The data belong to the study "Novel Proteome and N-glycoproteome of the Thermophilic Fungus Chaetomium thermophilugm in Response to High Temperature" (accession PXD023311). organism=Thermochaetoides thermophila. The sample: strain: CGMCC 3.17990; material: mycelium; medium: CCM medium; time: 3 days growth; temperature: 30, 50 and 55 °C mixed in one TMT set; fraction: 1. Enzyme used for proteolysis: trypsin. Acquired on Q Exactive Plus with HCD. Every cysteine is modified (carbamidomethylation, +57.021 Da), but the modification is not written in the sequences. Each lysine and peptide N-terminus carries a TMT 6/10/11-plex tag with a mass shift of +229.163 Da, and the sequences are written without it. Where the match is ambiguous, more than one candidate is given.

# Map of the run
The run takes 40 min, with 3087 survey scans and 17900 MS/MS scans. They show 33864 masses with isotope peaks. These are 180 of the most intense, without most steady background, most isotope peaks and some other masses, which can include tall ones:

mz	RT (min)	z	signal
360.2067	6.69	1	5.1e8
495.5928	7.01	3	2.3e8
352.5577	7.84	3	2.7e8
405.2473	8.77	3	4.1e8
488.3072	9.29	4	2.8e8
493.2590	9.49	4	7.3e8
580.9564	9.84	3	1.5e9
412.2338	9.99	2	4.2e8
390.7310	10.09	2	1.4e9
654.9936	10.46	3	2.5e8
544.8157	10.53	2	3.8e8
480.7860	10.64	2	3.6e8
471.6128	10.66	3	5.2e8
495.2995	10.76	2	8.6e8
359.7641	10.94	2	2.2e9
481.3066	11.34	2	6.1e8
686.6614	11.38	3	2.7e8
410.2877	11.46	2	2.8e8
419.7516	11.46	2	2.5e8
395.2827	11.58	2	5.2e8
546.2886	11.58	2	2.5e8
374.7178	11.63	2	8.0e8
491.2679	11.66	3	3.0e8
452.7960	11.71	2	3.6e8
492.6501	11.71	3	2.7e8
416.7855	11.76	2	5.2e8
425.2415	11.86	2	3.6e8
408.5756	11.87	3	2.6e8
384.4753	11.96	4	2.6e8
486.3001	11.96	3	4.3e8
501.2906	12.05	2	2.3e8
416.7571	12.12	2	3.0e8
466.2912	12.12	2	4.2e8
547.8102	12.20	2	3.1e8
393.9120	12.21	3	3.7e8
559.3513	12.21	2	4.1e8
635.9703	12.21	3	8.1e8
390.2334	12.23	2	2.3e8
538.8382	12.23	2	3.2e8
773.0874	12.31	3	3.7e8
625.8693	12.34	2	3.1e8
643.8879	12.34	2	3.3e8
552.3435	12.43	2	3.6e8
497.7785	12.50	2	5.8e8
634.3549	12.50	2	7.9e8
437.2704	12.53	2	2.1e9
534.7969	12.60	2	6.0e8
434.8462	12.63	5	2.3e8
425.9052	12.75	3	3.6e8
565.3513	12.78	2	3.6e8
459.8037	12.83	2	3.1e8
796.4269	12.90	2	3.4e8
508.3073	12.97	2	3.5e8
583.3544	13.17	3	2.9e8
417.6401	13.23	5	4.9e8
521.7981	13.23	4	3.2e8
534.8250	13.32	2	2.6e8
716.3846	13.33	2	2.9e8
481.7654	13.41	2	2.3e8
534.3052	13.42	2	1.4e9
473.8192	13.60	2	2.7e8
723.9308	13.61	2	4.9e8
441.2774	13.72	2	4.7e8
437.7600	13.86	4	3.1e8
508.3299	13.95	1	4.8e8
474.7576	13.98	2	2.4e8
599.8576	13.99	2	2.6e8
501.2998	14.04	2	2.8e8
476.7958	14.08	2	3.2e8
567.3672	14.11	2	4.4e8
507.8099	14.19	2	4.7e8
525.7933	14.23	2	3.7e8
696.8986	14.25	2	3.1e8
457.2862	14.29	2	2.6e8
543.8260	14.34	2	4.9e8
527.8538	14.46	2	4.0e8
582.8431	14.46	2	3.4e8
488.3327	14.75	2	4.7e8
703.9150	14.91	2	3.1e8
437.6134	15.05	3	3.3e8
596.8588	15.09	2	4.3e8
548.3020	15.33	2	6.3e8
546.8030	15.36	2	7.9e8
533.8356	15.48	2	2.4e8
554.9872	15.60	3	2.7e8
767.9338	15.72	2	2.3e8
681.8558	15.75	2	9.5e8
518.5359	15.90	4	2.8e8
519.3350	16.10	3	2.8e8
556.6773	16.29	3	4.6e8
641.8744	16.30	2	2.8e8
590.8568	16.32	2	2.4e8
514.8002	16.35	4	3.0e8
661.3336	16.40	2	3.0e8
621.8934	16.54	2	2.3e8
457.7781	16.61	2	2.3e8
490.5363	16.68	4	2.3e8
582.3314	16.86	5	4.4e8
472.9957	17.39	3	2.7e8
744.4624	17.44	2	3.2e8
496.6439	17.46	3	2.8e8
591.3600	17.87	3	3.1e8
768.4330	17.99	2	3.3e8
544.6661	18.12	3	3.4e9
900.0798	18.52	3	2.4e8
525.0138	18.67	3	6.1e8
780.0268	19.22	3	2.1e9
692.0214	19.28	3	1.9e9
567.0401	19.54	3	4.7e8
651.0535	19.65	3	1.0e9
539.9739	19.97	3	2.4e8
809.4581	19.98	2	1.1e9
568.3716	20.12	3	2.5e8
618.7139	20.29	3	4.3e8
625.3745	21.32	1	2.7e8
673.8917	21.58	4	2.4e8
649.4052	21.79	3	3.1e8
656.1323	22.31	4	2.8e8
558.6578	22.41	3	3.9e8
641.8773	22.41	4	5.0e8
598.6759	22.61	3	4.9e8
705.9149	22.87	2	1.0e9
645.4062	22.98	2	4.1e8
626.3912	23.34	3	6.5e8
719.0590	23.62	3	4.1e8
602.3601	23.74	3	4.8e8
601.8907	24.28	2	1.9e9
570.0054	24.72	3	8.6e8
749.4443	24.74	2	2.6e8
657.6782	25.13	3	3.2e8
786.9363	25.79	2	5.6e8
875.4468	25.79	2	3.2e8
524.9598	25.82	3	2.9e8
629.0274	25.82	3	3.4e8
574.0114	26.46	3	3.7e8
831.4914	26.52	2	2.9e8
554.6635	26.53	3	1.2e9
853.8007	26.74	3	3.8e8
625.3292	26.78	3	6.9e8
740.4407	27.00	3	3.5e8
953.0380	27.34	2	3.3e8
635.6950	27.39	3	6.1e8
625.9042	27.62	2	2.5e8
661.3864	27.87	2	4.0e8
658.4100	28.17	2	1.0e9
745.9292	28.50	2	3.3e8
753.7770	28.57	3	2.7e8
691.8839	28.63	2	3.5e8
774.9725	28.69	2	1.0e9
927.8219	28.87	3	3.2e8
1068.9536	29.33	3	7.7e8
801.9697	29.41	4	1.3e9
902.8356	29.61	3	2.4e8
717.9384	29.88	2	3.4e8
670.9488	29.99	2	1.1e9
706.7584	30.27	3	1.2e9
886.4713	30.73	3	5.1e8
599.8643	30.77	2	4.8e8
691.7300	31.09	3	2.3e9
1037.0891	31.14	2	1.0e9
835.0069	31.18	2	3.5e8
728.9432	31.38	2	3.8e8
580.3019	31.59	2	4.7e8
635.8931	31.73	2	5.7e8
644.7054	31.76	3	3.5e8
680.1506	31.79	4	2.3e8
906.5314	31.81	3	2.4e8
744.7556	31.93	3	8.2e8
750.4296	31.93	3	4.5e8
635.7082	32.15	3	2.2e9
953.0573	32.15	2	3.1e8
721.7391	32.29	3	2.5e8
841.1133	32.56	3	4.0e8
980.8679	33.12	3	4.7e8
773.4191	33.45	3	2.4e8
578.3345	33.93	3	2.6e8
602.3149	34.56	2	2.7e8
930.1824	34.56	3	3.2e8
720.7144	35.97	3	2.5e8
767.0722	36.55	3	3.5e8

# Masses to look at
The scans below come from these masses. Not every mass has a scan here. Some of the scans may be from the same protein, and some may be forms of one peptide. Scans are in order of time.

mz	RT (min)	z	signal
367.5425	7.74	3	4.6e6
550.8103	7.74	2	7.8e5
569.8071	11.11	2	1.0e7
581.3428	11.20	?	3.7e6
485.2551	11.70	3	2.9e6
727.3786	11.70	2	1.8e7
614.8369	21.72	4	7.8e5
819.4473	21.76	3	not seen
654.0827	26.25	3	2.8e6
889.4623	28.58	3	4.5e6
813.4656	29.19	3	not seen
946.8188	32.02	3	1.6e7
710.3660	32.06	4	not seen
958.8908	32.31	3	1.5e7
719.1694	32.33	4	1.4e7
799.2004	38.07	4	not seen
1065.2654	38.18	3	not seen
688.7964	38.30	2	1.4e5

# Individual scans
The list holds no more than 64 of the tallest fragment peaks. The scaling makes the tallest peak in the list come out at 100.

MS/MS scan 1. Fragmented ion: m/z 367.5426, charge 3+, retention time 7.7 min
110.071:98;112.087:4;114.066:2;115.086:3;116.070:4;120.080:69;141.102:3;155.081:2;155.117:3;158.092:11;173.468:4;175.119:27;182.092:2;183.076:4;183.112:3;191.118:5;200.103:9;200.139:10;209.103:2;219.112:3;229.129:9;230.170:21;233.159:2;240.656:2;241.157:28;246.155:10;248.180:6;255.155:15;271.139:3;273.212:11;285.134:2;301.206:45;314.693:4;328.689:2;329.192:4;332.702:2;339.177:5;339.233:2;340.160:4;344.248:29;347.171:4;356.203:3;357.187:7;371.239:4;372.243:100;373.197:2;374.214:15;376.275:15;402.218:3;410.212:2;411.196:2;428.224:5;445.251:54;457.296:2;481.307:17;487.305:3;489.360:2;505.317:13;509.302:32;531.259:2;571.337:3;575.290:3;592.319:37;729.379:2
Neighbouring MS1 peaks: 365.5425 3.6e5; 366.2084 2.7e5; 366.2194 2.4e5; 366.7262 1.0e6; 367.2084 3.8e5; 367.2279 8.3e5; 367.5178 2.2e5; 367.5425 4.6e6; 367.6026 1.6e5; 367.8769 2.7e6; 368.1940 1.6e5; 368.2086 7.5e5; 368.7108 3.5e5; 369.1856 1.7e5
Fragment matches: b2 372.243, imm H 110.071, imm F 120.080, y4 445.251, b1 301.206, y5 592.319, b3 509.302, a2 344.248, y1 175.119, cleaved tag 230.170, a3 481.307, y3 374.214, b3^2+ 255.155, a1 273.212, y1-17 158.092, y2 246.155, int(AQ) 200.103, y2-17 229.129, y3-17 357.187, int(FA-28) 191.118, y4-17 428.224, int(FAQ) 347.171, imm R-17 112.087, y3-18 356.203, int(FA) 219.112, y5-17 575.290, int(AQA) 271.139, int(AH) 209.103, b4^2+ 328.689, int(HF) 285.134, y6 729.379
Candidate: AAHFAQAR, 99%
From: L-lactate dehydrogenase (CTHT_0055530, G0SC13, Chaetomium thermophilum)

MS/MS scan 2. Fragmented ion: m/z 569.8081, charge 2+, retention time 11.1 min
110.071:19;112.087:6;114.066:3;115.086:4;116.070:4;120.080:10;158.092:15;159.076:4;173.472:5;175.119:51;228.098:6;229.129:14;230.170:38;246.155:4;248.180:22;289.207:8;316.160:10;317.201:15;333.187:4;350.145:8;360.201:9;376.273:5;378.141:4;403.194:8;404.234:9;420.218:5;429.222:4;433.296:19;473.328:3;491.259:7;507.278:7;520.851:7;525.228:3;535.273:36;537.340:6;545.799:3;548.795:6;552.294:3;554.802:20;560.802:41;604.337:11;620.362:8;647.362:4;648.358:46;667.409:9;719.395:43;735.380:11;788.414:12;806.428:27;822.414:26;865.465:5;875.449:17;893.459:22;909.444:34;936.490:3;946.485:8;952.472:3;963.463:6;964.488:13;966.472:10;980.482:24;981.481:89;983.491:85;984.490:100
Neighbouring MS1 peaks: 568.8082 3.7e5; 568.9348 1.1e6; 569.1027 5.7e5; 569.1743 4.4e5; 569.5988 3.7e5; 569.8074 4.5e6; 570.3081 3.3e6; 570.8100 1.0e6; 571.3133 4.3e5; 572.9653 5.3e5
Fragment matches: y1 175.119, b4 648.358, b5 719.395, p-18^2+ 560.802, cleaved tag 230.170, b3 535.273, b6 806.428, y8 822.414, b7 893.459, b7-18 875.449, y1-17 158.092, b1 317.201, y2-17 229.129, b8 964.488, b6-18 788.414, y7 735.380, y6 604.337, y3-17 316.160, b2 404.234, b8-18 946.485, y4-17 403.194, a1 289.207, a4 620.362, y5 491.259, a3 507.278, imm R-17 112.087, y4 420.218, a7 865.465, y3 333.187, int(AS) 159.076, y2 246.155
Candidate: SSMIASSAR, 99%
From: Coronin (CTHT_0070970, G0SFI7, Chaetomium thermophilum)

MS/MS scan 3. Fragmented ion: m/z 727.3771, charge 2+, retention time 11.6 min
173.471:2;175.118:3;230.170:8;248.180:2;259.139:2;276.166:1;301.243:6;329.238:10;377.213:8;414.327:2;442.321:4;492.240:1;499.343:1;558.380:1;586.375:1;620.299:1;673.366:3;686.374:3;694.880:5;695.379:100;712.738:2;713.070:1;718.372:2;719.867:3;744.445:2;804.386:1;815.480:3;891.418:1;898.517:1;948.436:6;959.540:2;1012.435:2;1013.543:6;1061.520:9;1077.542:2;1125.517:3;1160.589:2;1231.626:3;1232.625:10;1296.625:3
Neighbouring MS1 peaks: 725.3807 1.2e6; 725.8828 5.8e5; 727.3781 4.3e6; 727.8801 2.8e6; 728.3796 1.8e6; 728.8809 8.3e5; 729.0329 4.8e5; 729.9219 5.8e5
Fragment matches: p-64^2+ 695.379, b1 329.238, y11-64 1061.520, cleaved tag 230.170, y3 377.213, b9-64 1013.543, a1 301.243, y10-64 948.436, b2 442.321, y1 175.118, y11 1125.517, b7 815.480, b10-18 1160.589, a2 414.327, y10 1012.435, b6 744.445, y2-17 259.139, b9 1077.542, p-18^2+ 718.372, b3 499.343, y9-64 891.418, b4 586.375, b8-64 898.517, y2 276.166, a4 558.380, y8-64 804.386, y4 492.240
Candidate: VIGSGTAM[Oxidation]DTTR, 99%
From: L-lactate dehydrogenase (CTHT_0055530, G0SC13, Chaetomium thermophilum)

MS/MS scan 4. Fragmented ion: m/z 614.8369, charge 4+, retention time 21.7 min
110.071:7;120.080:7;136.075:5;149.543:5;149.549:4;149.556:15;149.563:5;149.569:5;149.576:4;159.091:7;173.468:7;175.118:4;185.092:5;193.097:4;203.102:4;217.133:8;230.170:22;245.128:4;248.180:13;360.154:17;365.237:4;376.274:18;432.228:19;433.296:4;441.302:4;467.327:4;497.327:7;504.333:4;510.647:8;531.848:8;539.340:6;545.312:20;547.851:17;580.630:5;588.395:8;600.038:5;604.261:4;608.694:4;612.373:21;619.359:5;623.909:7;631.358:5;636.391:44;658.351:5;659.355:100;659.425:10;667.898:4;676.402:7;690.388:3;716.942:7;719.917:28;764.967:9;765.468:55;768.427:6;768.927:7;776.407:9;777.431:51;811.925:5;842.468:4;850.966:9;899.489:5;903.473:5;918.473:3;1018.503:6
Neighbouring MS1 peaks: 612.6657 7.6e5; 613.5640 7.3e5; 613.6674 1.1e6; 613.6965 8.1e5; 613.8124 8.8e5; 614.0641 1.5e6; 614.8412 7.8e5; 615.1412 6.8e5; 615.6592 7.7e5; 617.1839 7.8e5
Fragment matches: b4 659.355, y9^2+ 777.431, y3 636.391, y8^2+ 719.917, cleaved tag 230.170, y6^2+ 612.373, b3 545.312, b2 432.228, y1 376.274, int(PFD) 360.154, y5^2+ 547.851, y10^2+ 850.966, int(PF-28) 217.133, imm F 120.080, y4^2+ 497.327, y9-18^2+ 13C 768.927, y7^2+ 676.402, y9-18^2+ 768.427, b7 1018.503, y2 539.340, y3-17 619.359, b6 903.473, a4 631.358, y11^2+ 899.489, imm Y 136.075, int(PF) 245.128
Candidate: SDINPFDSQETKPYK, 99%
From: COP9 signalosome complex subunit 2 (CTHT_0001200, G0RZ03, Chaetomium thermophilum)

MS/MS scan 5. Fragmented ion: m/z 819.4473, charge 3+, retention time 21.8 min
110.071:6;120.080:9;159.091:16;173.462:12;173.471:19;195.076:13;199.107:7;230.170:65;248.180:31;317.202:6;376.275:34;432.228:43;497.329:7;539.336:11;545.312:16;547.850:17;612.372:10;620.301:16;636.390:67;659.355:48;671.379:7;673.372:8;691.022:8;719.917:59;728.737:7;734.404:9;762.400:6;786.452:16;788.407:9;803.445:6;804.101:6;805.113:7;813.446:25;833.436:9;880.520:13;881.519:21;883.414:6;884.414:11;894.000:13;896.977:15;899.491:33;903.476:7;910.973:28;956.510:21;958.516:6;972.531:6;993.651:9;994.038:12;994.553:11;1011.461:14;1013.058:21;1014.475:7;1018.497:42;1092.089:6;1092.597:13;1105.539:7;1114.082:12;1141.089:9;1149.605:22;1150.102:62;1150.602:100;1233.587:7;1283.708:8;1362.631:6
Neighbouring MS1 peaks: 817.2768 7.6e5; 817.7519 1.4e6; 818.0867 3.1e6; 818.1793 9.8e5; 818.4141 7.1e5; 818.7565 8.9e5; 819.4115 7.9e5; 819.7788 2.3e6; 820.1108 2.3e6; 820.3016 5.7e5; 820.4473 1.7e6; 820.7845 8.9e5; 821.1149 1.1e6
Same neutral mass as scan 4, in a different charge state and at about the same time. Recurring here: scan 4's y1, y2, y3, y4^2+, y5^2+, y6^2+, y8^2+ and y11^2+.
Fragment matches: y3 636.390, cleaved tag 230.170, y8^2+ 719.917, b4 659.355, b2 432.228, b7 1018.497, y1 376.275, y11^2+ 899.491, b12^2+ 910.973, p-18^3+ 813.446, y12^2+ 956.510, y13^2+ 1013.058, y5^2+ 547.850, b3 545.312, y2 539.336, y6^2+ 612.372, imm F 120.080, y4 993.651, b8 1105.539, y4^2+ 497.329, b9 1233.587, b6 903.476, b10 1362.631, b1 317.202
Candidate: SDINPFDSQETKPYK, 99%
From: COP9 signalosome complex subunit 2 (CTHT_0001200, G0RZ03, Chaetomium thermophilum)

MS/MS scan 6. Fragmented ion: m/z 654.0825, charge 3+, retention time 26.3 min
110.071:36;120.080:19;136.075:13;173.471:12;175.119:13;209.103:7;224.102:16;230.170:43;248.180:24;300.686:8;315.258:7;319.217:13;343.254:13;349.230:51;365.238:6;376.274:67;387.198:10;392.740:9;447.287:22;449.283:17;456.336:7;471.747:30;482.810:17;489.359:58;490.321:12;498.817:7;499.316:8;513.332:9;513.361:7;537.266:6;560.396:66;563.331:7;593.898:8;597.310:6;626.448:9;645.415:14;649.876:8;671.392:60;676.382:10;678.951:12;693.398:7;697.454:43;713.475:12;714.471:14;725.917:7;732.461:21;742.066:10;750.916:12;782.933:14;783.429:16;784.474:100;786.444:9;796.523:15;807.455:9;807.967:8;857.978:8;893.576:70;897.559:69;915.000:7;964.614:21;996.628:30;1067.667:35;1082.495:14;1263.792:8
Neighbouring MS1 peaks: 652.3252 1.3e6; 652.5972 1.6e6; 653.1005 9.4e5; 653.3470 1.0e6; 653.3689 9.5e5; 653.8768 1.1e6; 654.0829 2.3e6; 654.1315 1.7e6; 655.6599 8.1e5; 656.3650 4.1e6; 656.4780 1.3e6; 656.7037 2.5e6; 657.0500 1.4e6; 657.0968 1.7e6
Fragment matches: b6 784.474, y6 893.576, b7 897.559, y1 376.274, y3 560.396, b5 671.392, y2 489.359, y4^2+ 349.230, cleaved tag 230.170, y4 697.454, imm H 110.071, b9 1067.667, b8 996.628, y6^2+ 447.287, y7 964.614, y7^2+ 482.810, y5 796.523, b1 343.254, b11 1263.792, a1 315.258, int(HA) 209.103
Candidate: IAAGEIIVAPVHALK, 99%
From: Putative DNA mismatch repair protein (CTHT_0033380, G0S5R8, Chaetomium thermophilum)

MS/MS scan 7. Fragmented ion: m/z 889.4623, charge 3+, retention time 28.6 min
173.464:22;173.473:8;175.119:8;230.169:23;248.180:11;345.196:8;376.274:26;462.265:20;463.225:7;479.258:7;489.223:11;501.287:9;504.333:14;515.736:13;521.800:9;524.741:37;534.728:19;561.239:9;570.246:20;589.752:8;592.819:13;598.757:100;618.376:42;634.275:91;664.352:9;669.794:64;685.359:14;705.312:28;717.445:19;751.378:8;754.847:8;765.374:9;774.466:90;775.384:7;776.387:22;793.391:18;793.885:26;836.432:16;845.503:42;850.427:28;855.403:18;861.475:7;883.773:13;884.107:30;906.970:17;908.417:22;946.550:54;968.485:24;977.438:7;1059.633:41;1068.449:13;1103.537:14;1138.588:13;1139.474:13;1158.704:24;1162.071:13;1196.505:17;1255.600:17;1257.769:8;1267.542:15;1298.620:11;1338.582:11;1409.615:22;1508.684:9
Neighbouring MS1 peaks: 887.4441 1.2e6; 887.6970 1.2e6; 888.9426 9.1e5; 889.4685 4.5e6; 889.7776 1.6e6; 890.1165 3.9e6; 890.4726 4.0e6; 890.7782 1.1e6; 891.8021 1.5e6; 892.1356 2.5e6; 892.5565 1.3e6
Fragment matches: y5 774.466, y7 946.550, y3 618.376, y6 845.503, y8 1059.633, y1 376.274, y9 1158.704, cleaved tag 230.169, b12 1409.615, b6 908.417, y4 717.445, b5 793.391, b9 1196.505, b10 1267.542, y2 504.333, b7 1068.449, b11 1338.582, b4 664.352, b3 501.287, b13 1508.684, y10 1257.769, b5-18 775.384
Candidate: VGDYEDCAGAAAVVITAGVNQK, 99%
From: L-lactate dehydrogenase (CTHT_0055530, G0SC13, Chaetomium thermophilum)

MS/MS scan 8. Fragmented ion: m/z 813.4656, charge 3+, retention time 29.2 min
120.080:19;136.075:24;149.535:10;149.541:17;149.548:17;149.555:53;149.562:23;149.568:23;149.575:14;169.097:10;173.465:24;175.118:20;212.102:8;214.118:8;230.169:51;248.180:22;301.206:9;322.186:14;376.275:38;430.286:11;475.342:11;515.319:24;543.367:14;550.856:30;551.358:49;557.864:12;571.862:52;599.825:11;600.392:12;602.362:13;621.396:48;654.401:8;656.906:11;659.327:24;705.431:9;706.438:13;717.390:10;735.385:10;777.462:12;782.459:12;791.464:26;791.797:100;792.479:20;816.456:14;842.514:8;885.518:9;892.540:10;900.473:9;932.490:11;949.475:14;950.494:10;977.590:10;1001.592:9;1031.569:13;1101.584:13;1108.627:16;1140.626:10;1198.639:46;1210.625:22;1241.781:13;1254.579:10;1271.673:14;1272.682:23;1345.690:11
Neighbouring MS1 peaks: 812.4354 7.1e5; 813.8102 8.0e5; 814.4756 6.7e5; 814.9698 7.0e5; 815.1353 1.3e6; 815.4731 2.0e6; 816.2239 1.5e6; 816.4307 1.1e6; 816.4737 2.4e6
Fragment matches: nothing assigned
Candidate: no reliable match

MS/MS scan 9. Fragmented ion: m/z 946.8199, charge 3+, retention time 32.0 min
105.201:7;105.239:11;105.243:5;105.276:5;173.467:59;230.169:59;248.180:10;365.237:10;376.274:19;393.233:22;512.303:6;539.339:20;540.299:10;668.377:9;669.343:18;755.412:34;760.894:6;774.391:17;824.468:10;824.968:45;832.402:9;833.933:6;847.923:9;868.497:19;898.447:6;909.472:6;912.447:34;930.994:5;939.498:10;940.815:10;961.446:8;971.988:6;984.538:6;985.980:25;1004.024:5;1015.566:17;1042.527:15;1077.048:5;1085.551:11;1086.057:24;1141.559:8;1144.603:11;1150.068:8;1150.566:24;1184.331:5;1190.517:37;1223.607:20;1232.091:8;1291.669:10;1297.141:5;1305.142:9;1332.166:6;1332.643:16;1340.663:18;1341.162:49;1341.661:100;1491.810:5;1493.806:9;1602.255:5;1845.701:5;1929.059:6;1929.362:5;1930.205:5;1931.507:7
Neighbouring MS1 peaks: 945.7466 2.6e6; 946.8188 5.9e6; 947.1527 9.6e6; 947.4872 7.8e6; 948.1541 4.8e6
Fragment matches: cleaved tag 230.169, y9^2+ 824.968, b7 1190.517, b10^2+ 912.447, y4 755.412, b11^2+ 985.980, b14^2+ 1150.566, y13^2+ 13C 1086.057, b1 393.233, y2 539.339, y15^2+ 1223.607, y5 868.497, y1 376.274, b3 669.343, y6 1015.566, b8^2+ 774.391, b12^2+ 1042.527, y13^2+ 1085.551, y7 1144.603, p-18^3+ 940.815, b2 540.299, y8 1291.669, y11^2+ 939.498, a1 365.237, b9^2+ 847.923, b4 832.402, y3 668.377, b14-18^2+ 1141.559, b5 961.446, b15^2+ 1232.091, y14^2+ 1150.068, a2 512.303, y12^2+ 1004.024, y11-17^2+ 930.994
Candidate: YFEYENDKFEFLSEYK, 99%
From: Coronin (CTHT_0070970, G0SFI7, Chaetomium thermophilum)

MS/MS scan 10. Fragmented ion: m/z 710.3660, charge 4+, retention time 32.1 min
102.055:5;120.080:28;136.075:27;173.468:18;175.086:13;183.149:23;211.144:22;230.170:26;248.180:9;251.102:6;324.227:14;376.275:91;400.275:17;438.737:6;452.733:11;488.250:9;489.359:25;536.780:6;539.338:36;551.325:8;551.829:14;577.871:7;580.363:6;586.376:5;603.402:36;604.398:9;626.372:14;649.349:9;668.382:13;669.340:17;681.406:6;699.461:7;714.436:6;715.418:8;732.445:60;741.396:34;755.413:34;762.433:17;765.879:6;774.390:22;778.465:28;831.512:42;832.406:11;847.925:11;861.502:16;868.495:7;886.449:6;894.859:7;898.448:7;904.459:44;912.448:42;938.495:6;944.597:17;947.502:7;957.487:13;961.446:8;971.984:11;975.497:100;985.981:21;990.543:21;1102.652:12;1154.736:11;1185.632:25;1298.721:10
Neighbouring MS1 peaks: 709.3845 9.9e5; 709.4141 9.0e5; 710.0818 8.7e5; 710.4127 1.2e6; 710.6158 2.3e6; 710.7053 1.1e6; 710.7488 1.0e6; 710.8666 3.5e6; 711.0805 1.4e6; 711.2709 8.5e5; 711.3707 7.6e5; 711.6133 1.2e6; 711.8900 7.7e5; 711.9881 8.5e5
The same neutral mass as scan 9, in a different charge state and at about the same time. The peaks in common include that scan's b9^2+, b10^2+, b11^2+, y1, y2, y3, y4 and y5.
Fragment matches: y1 376.275, b10^2+ 912.448, y2 539.338, y4 755.413, imm F 120.080, imm Y 136.075, cleaved tag 230.170, b8^2+ 774.390, b11^2+ 985.981, b3 669.340, y3 668.382, b9^2+ 847.925, b4 832.406, b5 961.446, y5 868.495, b8-17^2+ 765.879, imm E 102.055
Candidate: YFEYENDKFEFLSEYK, 99%
From: Coronin (CTHT_0070970, G0SFI7, Chaetomium thermophilum)

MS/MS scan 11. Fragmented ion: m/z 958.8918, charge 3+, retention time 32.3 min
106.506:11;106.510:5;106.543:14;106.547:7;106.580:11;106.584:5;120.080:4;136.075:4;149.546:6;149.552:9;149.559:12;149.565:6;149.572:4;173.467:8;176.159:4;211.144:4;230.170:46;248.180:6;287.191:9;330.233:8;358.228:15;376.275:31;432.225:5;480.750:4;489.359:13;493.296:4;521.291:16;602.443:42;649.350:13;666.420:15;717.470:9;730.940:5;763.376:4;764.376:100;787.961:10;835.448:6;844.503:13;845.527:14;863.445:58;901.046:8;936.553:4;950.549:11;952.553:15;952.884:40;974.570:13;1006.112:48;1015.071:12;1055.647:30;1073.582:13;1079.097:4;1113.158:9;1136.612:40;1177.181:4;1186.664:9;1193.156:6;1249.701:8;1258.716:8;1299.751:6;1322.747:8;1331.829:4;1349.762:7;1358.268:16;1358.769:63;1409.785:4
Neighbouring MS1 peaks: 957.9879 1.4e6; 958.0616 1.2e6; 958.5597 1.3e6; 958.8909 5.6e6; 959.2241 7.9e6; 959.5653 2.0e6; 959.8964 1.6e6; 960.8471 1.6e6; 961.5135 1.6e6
Fragment matches: b5 764.376, b6 863.445, y13^2+ 1006.112, cleaved tag 230.170, y3 602.443, p-17^3+ 952.884, b16^2+ 1136.612, y1 376.275, y14^2+ 1055.647, b3 521.291, b2 358.228, y7^2+ 666.420, p-18^3+ 952.553, y5 845.527, y2 489.359, b4 649.350, y6 974.570, b8 1073.582, y10^2+ 844.503, b14^2+ 1015.071, b13^2+ 950.549, y9^2+ 787.961, y4 717.470, y15^2+ 1113.158, b9 1186.664, b1 287.191, y17^2+ 1258.716, b18^2+ 1249.701, y11^2+ 901.046, a2 330.233, b10 1299.751, a6 835.448, b17^2+ 1193.156, y8^2+ 730.940, int(PL) 211.144, y16^2+ 1177.181, a3 493.296, b15^2+ 1079.097, y7 1331.829, imm Y 136.075
Candidate: GAYQDVPLLLNEKEQDLLK selected as M+1, 99%
From: L-lactate dehydrogenase (CTHT_0055530, G0SC13, Chaetomium thermophilum)

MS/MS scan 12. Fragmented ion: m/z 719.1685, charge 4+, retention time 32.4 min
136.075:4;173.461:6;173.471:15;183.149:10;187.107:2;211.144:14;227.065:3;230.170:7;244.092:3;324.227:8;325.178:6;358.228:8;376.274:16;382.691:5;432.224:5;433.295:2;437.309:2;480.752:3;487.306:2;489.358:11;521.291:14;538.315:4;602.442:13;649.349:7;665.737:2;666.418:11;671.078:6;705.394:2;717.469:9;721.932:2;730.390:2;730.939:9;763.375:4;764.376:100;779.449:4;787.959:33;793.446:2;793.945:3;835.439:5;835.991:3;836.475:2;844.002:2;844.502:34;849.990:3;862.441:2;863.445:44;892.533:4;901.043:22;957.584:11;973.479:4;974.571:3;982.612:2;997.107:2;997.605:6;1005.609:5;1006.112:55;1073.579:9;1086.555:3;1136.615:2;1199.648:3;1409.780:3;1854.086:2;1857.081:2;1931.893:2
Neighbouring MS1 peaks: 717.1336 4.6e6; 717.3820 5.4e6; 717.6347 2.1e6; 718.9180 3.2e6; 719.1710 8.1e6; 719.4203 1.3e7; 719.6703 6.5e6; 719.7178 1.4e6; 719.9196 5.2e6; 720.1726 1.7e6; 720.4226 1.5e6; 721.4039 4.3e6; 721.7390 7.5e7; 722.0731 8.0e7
Fragment matches: b5 764.376, y13^2+ 1006.112, b6 863.445, y10^2+ 844.502, y9^2+ 787.959, y11^2+ 901.043, y1 376.274, int(PL) 211.144, b3 521.291, y3 602.442, y2 489.358, y12^2+ 957.584, y7^2+ 666.418, int(PL-28) 183.149, b8 1073.579, y4 717.469, y8^2+ 730.939, int(PLL) 324.227, b2 358.228, b4 649.349, cleaved tag 230.170, y13-17^2+ 997.605, y13^3+ 671.078, y9-17^2+ 779.449, y11-17^2+ 892.533, imm Y 136.075, y6 974.571, int(QD) 244.092, y10-17^2+ 835.991, y13-18^2+ 997.107, b16^2+ 1136.615, y8-18^2+ 721.932, int(NEKE) 730.390, int(PLLL) 437.309, int(EK) 487.306
Candidate: GAYQDVPLLLNEKEQDLLK, 99%
From: L-lactate dehydrogenase (CTHT_0055530, G0SC13, Chaetomium thermophilum)

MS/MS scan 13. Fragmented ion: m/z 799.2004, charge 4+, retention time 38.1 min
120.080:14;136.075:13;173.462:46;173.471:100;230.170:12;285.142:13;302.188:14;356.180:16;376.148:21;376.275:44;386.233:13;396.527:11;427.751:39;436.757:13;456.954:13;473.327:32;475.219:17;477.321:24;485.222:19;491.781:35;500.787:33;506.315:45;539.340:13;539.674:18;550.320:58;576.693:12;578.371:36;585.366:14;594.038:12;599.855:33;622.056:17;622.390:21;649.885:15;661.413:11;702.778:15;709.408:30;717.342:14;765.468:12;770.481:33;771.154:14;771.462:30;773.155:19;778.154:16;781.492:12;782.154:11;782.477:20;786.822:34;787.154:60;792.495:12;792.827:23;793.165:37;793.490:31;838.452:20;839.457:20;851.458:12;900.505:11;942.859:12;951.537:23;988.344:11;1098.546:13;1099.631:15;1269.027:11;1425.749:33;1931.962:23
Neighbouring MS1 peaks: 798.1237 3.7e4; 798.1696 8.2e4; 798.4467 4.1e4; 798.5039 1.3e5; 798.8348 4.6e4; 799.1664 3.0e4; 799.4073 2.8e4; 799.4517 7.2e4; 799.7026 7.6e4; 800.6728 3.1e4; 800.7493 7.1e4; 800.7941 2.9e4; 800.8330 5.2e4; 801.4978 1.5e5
Fragment matches: b2 506.315, y1 376.275, y3 578.371, y10 1425.749, y4 709.408, b5 771.462, y2 477.321, y6 951.537, int(PYD) 376.148, y5 13C 839.457, y5 838.452, int(PYDV) 475.219, b8 1099.631, b3-18 585.366, int(PYDVLE) 717.342, imm Y 136.075, cleaved tag 230.170
Candidate: YLPPATQVVVVSATLPYDVLEMTTK, 90%
From: RNA helicase (CTHT_0027620, G0S768, Chaetomium thermophilum)

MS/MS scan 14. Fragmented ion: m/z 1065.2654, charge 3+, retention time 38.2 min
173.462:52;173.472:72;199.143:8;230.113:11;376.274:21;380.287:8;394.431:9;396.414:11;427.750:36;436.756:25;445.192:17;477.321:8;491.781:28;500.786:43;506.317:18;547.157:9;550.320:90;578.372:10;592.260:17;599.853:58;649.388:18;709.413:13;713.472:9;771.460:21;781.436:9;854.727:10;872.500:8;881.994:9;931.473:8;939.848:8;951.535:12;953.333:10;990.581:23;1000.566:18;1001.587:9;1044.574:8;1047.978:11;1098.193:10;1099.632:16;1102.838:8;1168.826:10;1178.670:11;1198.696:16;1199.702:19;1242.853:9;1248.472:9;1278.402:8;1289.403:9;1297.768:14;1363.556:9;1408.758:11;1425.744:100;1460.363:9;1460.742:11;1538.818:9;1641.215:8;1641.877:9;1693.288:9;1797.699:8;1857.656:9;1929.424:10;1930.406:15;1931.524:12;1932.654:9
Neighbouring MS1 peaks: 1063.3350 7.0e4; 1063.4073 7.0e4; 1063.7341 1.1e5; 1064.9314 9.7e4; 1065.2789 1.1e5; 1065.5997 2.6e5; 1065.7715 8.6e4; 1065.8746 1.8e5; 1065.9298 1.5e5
Same neutral mass as scan 13, in a different charge state and at about the same time. Recurring here: scan 13's b5, b8, y1, y2, y3, y4, y6 and y10.
Fragment matches: y10 1425.744, b5 771.460, y1 376.274, b9 13C 1199.702, b7 1000.566, b2 506.317, b8 1099.632, b9 1198.696, b10 1297.768, y4 709.413, y6 951.535, y3 578.372, y11 1538.818, b6 872.500, y2 477.321
Candidate: YLPPATQVVVVSATLPYDVLEMTTK, 99%
From: RNA helicase (CTHT_0027620, G0S768, Chaetomium thermophilum)

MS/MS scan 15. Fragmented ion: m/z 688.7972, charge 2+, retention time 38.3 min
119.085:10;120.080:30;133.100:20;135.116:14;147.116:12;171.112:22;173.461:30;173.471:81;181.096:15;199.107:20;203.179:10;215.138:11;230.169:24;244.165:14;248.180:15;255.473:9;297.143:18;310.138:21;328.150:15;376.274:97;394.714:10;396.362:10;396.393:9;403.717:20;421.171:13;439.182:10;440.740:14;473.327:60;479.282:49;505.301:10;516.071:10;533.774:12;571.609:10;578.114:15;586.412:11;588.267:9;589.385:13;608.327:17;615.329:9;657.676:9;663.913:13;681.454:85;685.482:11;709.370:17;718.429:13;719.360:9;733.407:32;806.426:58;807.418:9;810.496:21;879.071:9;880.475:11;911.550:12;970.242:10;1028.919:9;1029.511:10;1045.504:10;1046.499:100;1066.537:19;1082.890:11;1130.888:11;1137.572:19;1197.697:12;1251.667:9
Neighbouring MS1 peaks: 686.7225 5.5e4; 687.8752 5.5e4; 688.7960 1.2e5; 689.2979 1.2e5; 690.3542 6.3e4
Fragment matches: nothing assigned
Candidate: unassigned

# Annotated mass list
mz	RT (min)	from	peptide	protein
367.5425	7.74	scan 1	AAHFAQAR	L-lactate dehydrogenase (G0SC13)
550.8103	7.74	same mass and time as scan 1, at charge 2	AAHFAQAR	L-lactate dehydrogenase (G0SC13)
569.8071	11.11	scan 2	SSMIASSAR	Coronin (G0SFI7)
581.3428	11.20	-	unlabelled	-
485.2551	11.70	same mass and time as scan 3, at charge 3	VIGSGTAM[Oxidation]DTTR	L-lactate dehydrogenase (G0SC13)
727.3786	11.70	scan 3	VIGSGTAM[Oxidation]DTTR	L-lactate dehydrogenase (G0SC13)
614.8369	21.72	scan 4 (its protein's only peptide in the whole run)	SDINPFDSQETKPYK	COP9 signalosome complex subunit 2 (G0RZ03) (rests on one peptide)
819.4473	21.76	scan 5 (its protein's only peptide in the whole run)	SDINPFDSQETKPYK	COP9 signalosome complex subunit 2 (G0RZ03) (rests on one peptide)
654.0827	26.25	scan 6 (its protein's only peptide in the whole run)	IAAGEIIVAPVHALK	Putative DNA mismatch repair protein (G0S5R8) (rests on one peptide)
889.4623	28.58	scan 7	VGDYEDCAGAAAVVITAGVNQK	L-lactate dehydrogenase (G0SC13)
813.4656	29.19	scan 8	unlabelled	-
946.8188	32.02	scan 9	YFEYENDKFEFLSEYK	Coronin (G0SFI7)
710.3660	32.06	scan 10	YFEYENDKFEFLSEYK	Coronin (G0SFI7)
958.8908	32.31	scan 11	GAYQDVPLLLNEKEQDLLK selected as M+1	L-lactate dehydrogenase (G0SC13)
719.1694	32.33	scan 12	GAYQDVPLLLNEKEQDLLK	L-lactate dehydrogenase (G0SC13)
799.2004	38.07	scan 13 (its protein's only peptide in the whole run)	YLPPATQVVVVSATLPYDVLEMTTK	RNA helicase (G0S768) (rests on one peptide)
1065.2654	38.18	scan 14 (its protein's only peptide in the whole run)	YLPPATQVVVVSATLPYDVLEMTTK	RNA helicase (G0S768) (rests on one peptide)
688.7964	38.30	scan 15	unlabelled	-

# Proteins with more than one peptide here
- Scans 1, 3, 7, 11 and 12: 4 peptides of L-lactate dehydrogenase (CTHT_0055530, G0SC13, Chaetomium thermophilum). These scans cover residues 58-65, 68-89, 146-157 and 285-303 of its 316 residues.
- Scans 2, 9 and 10: 2 peptides of Coronin (CTHT_0070970, G0SFI7, Chaetomium thermophilum). These scans cover residues 297-312 and 499-507 of its 653 residues.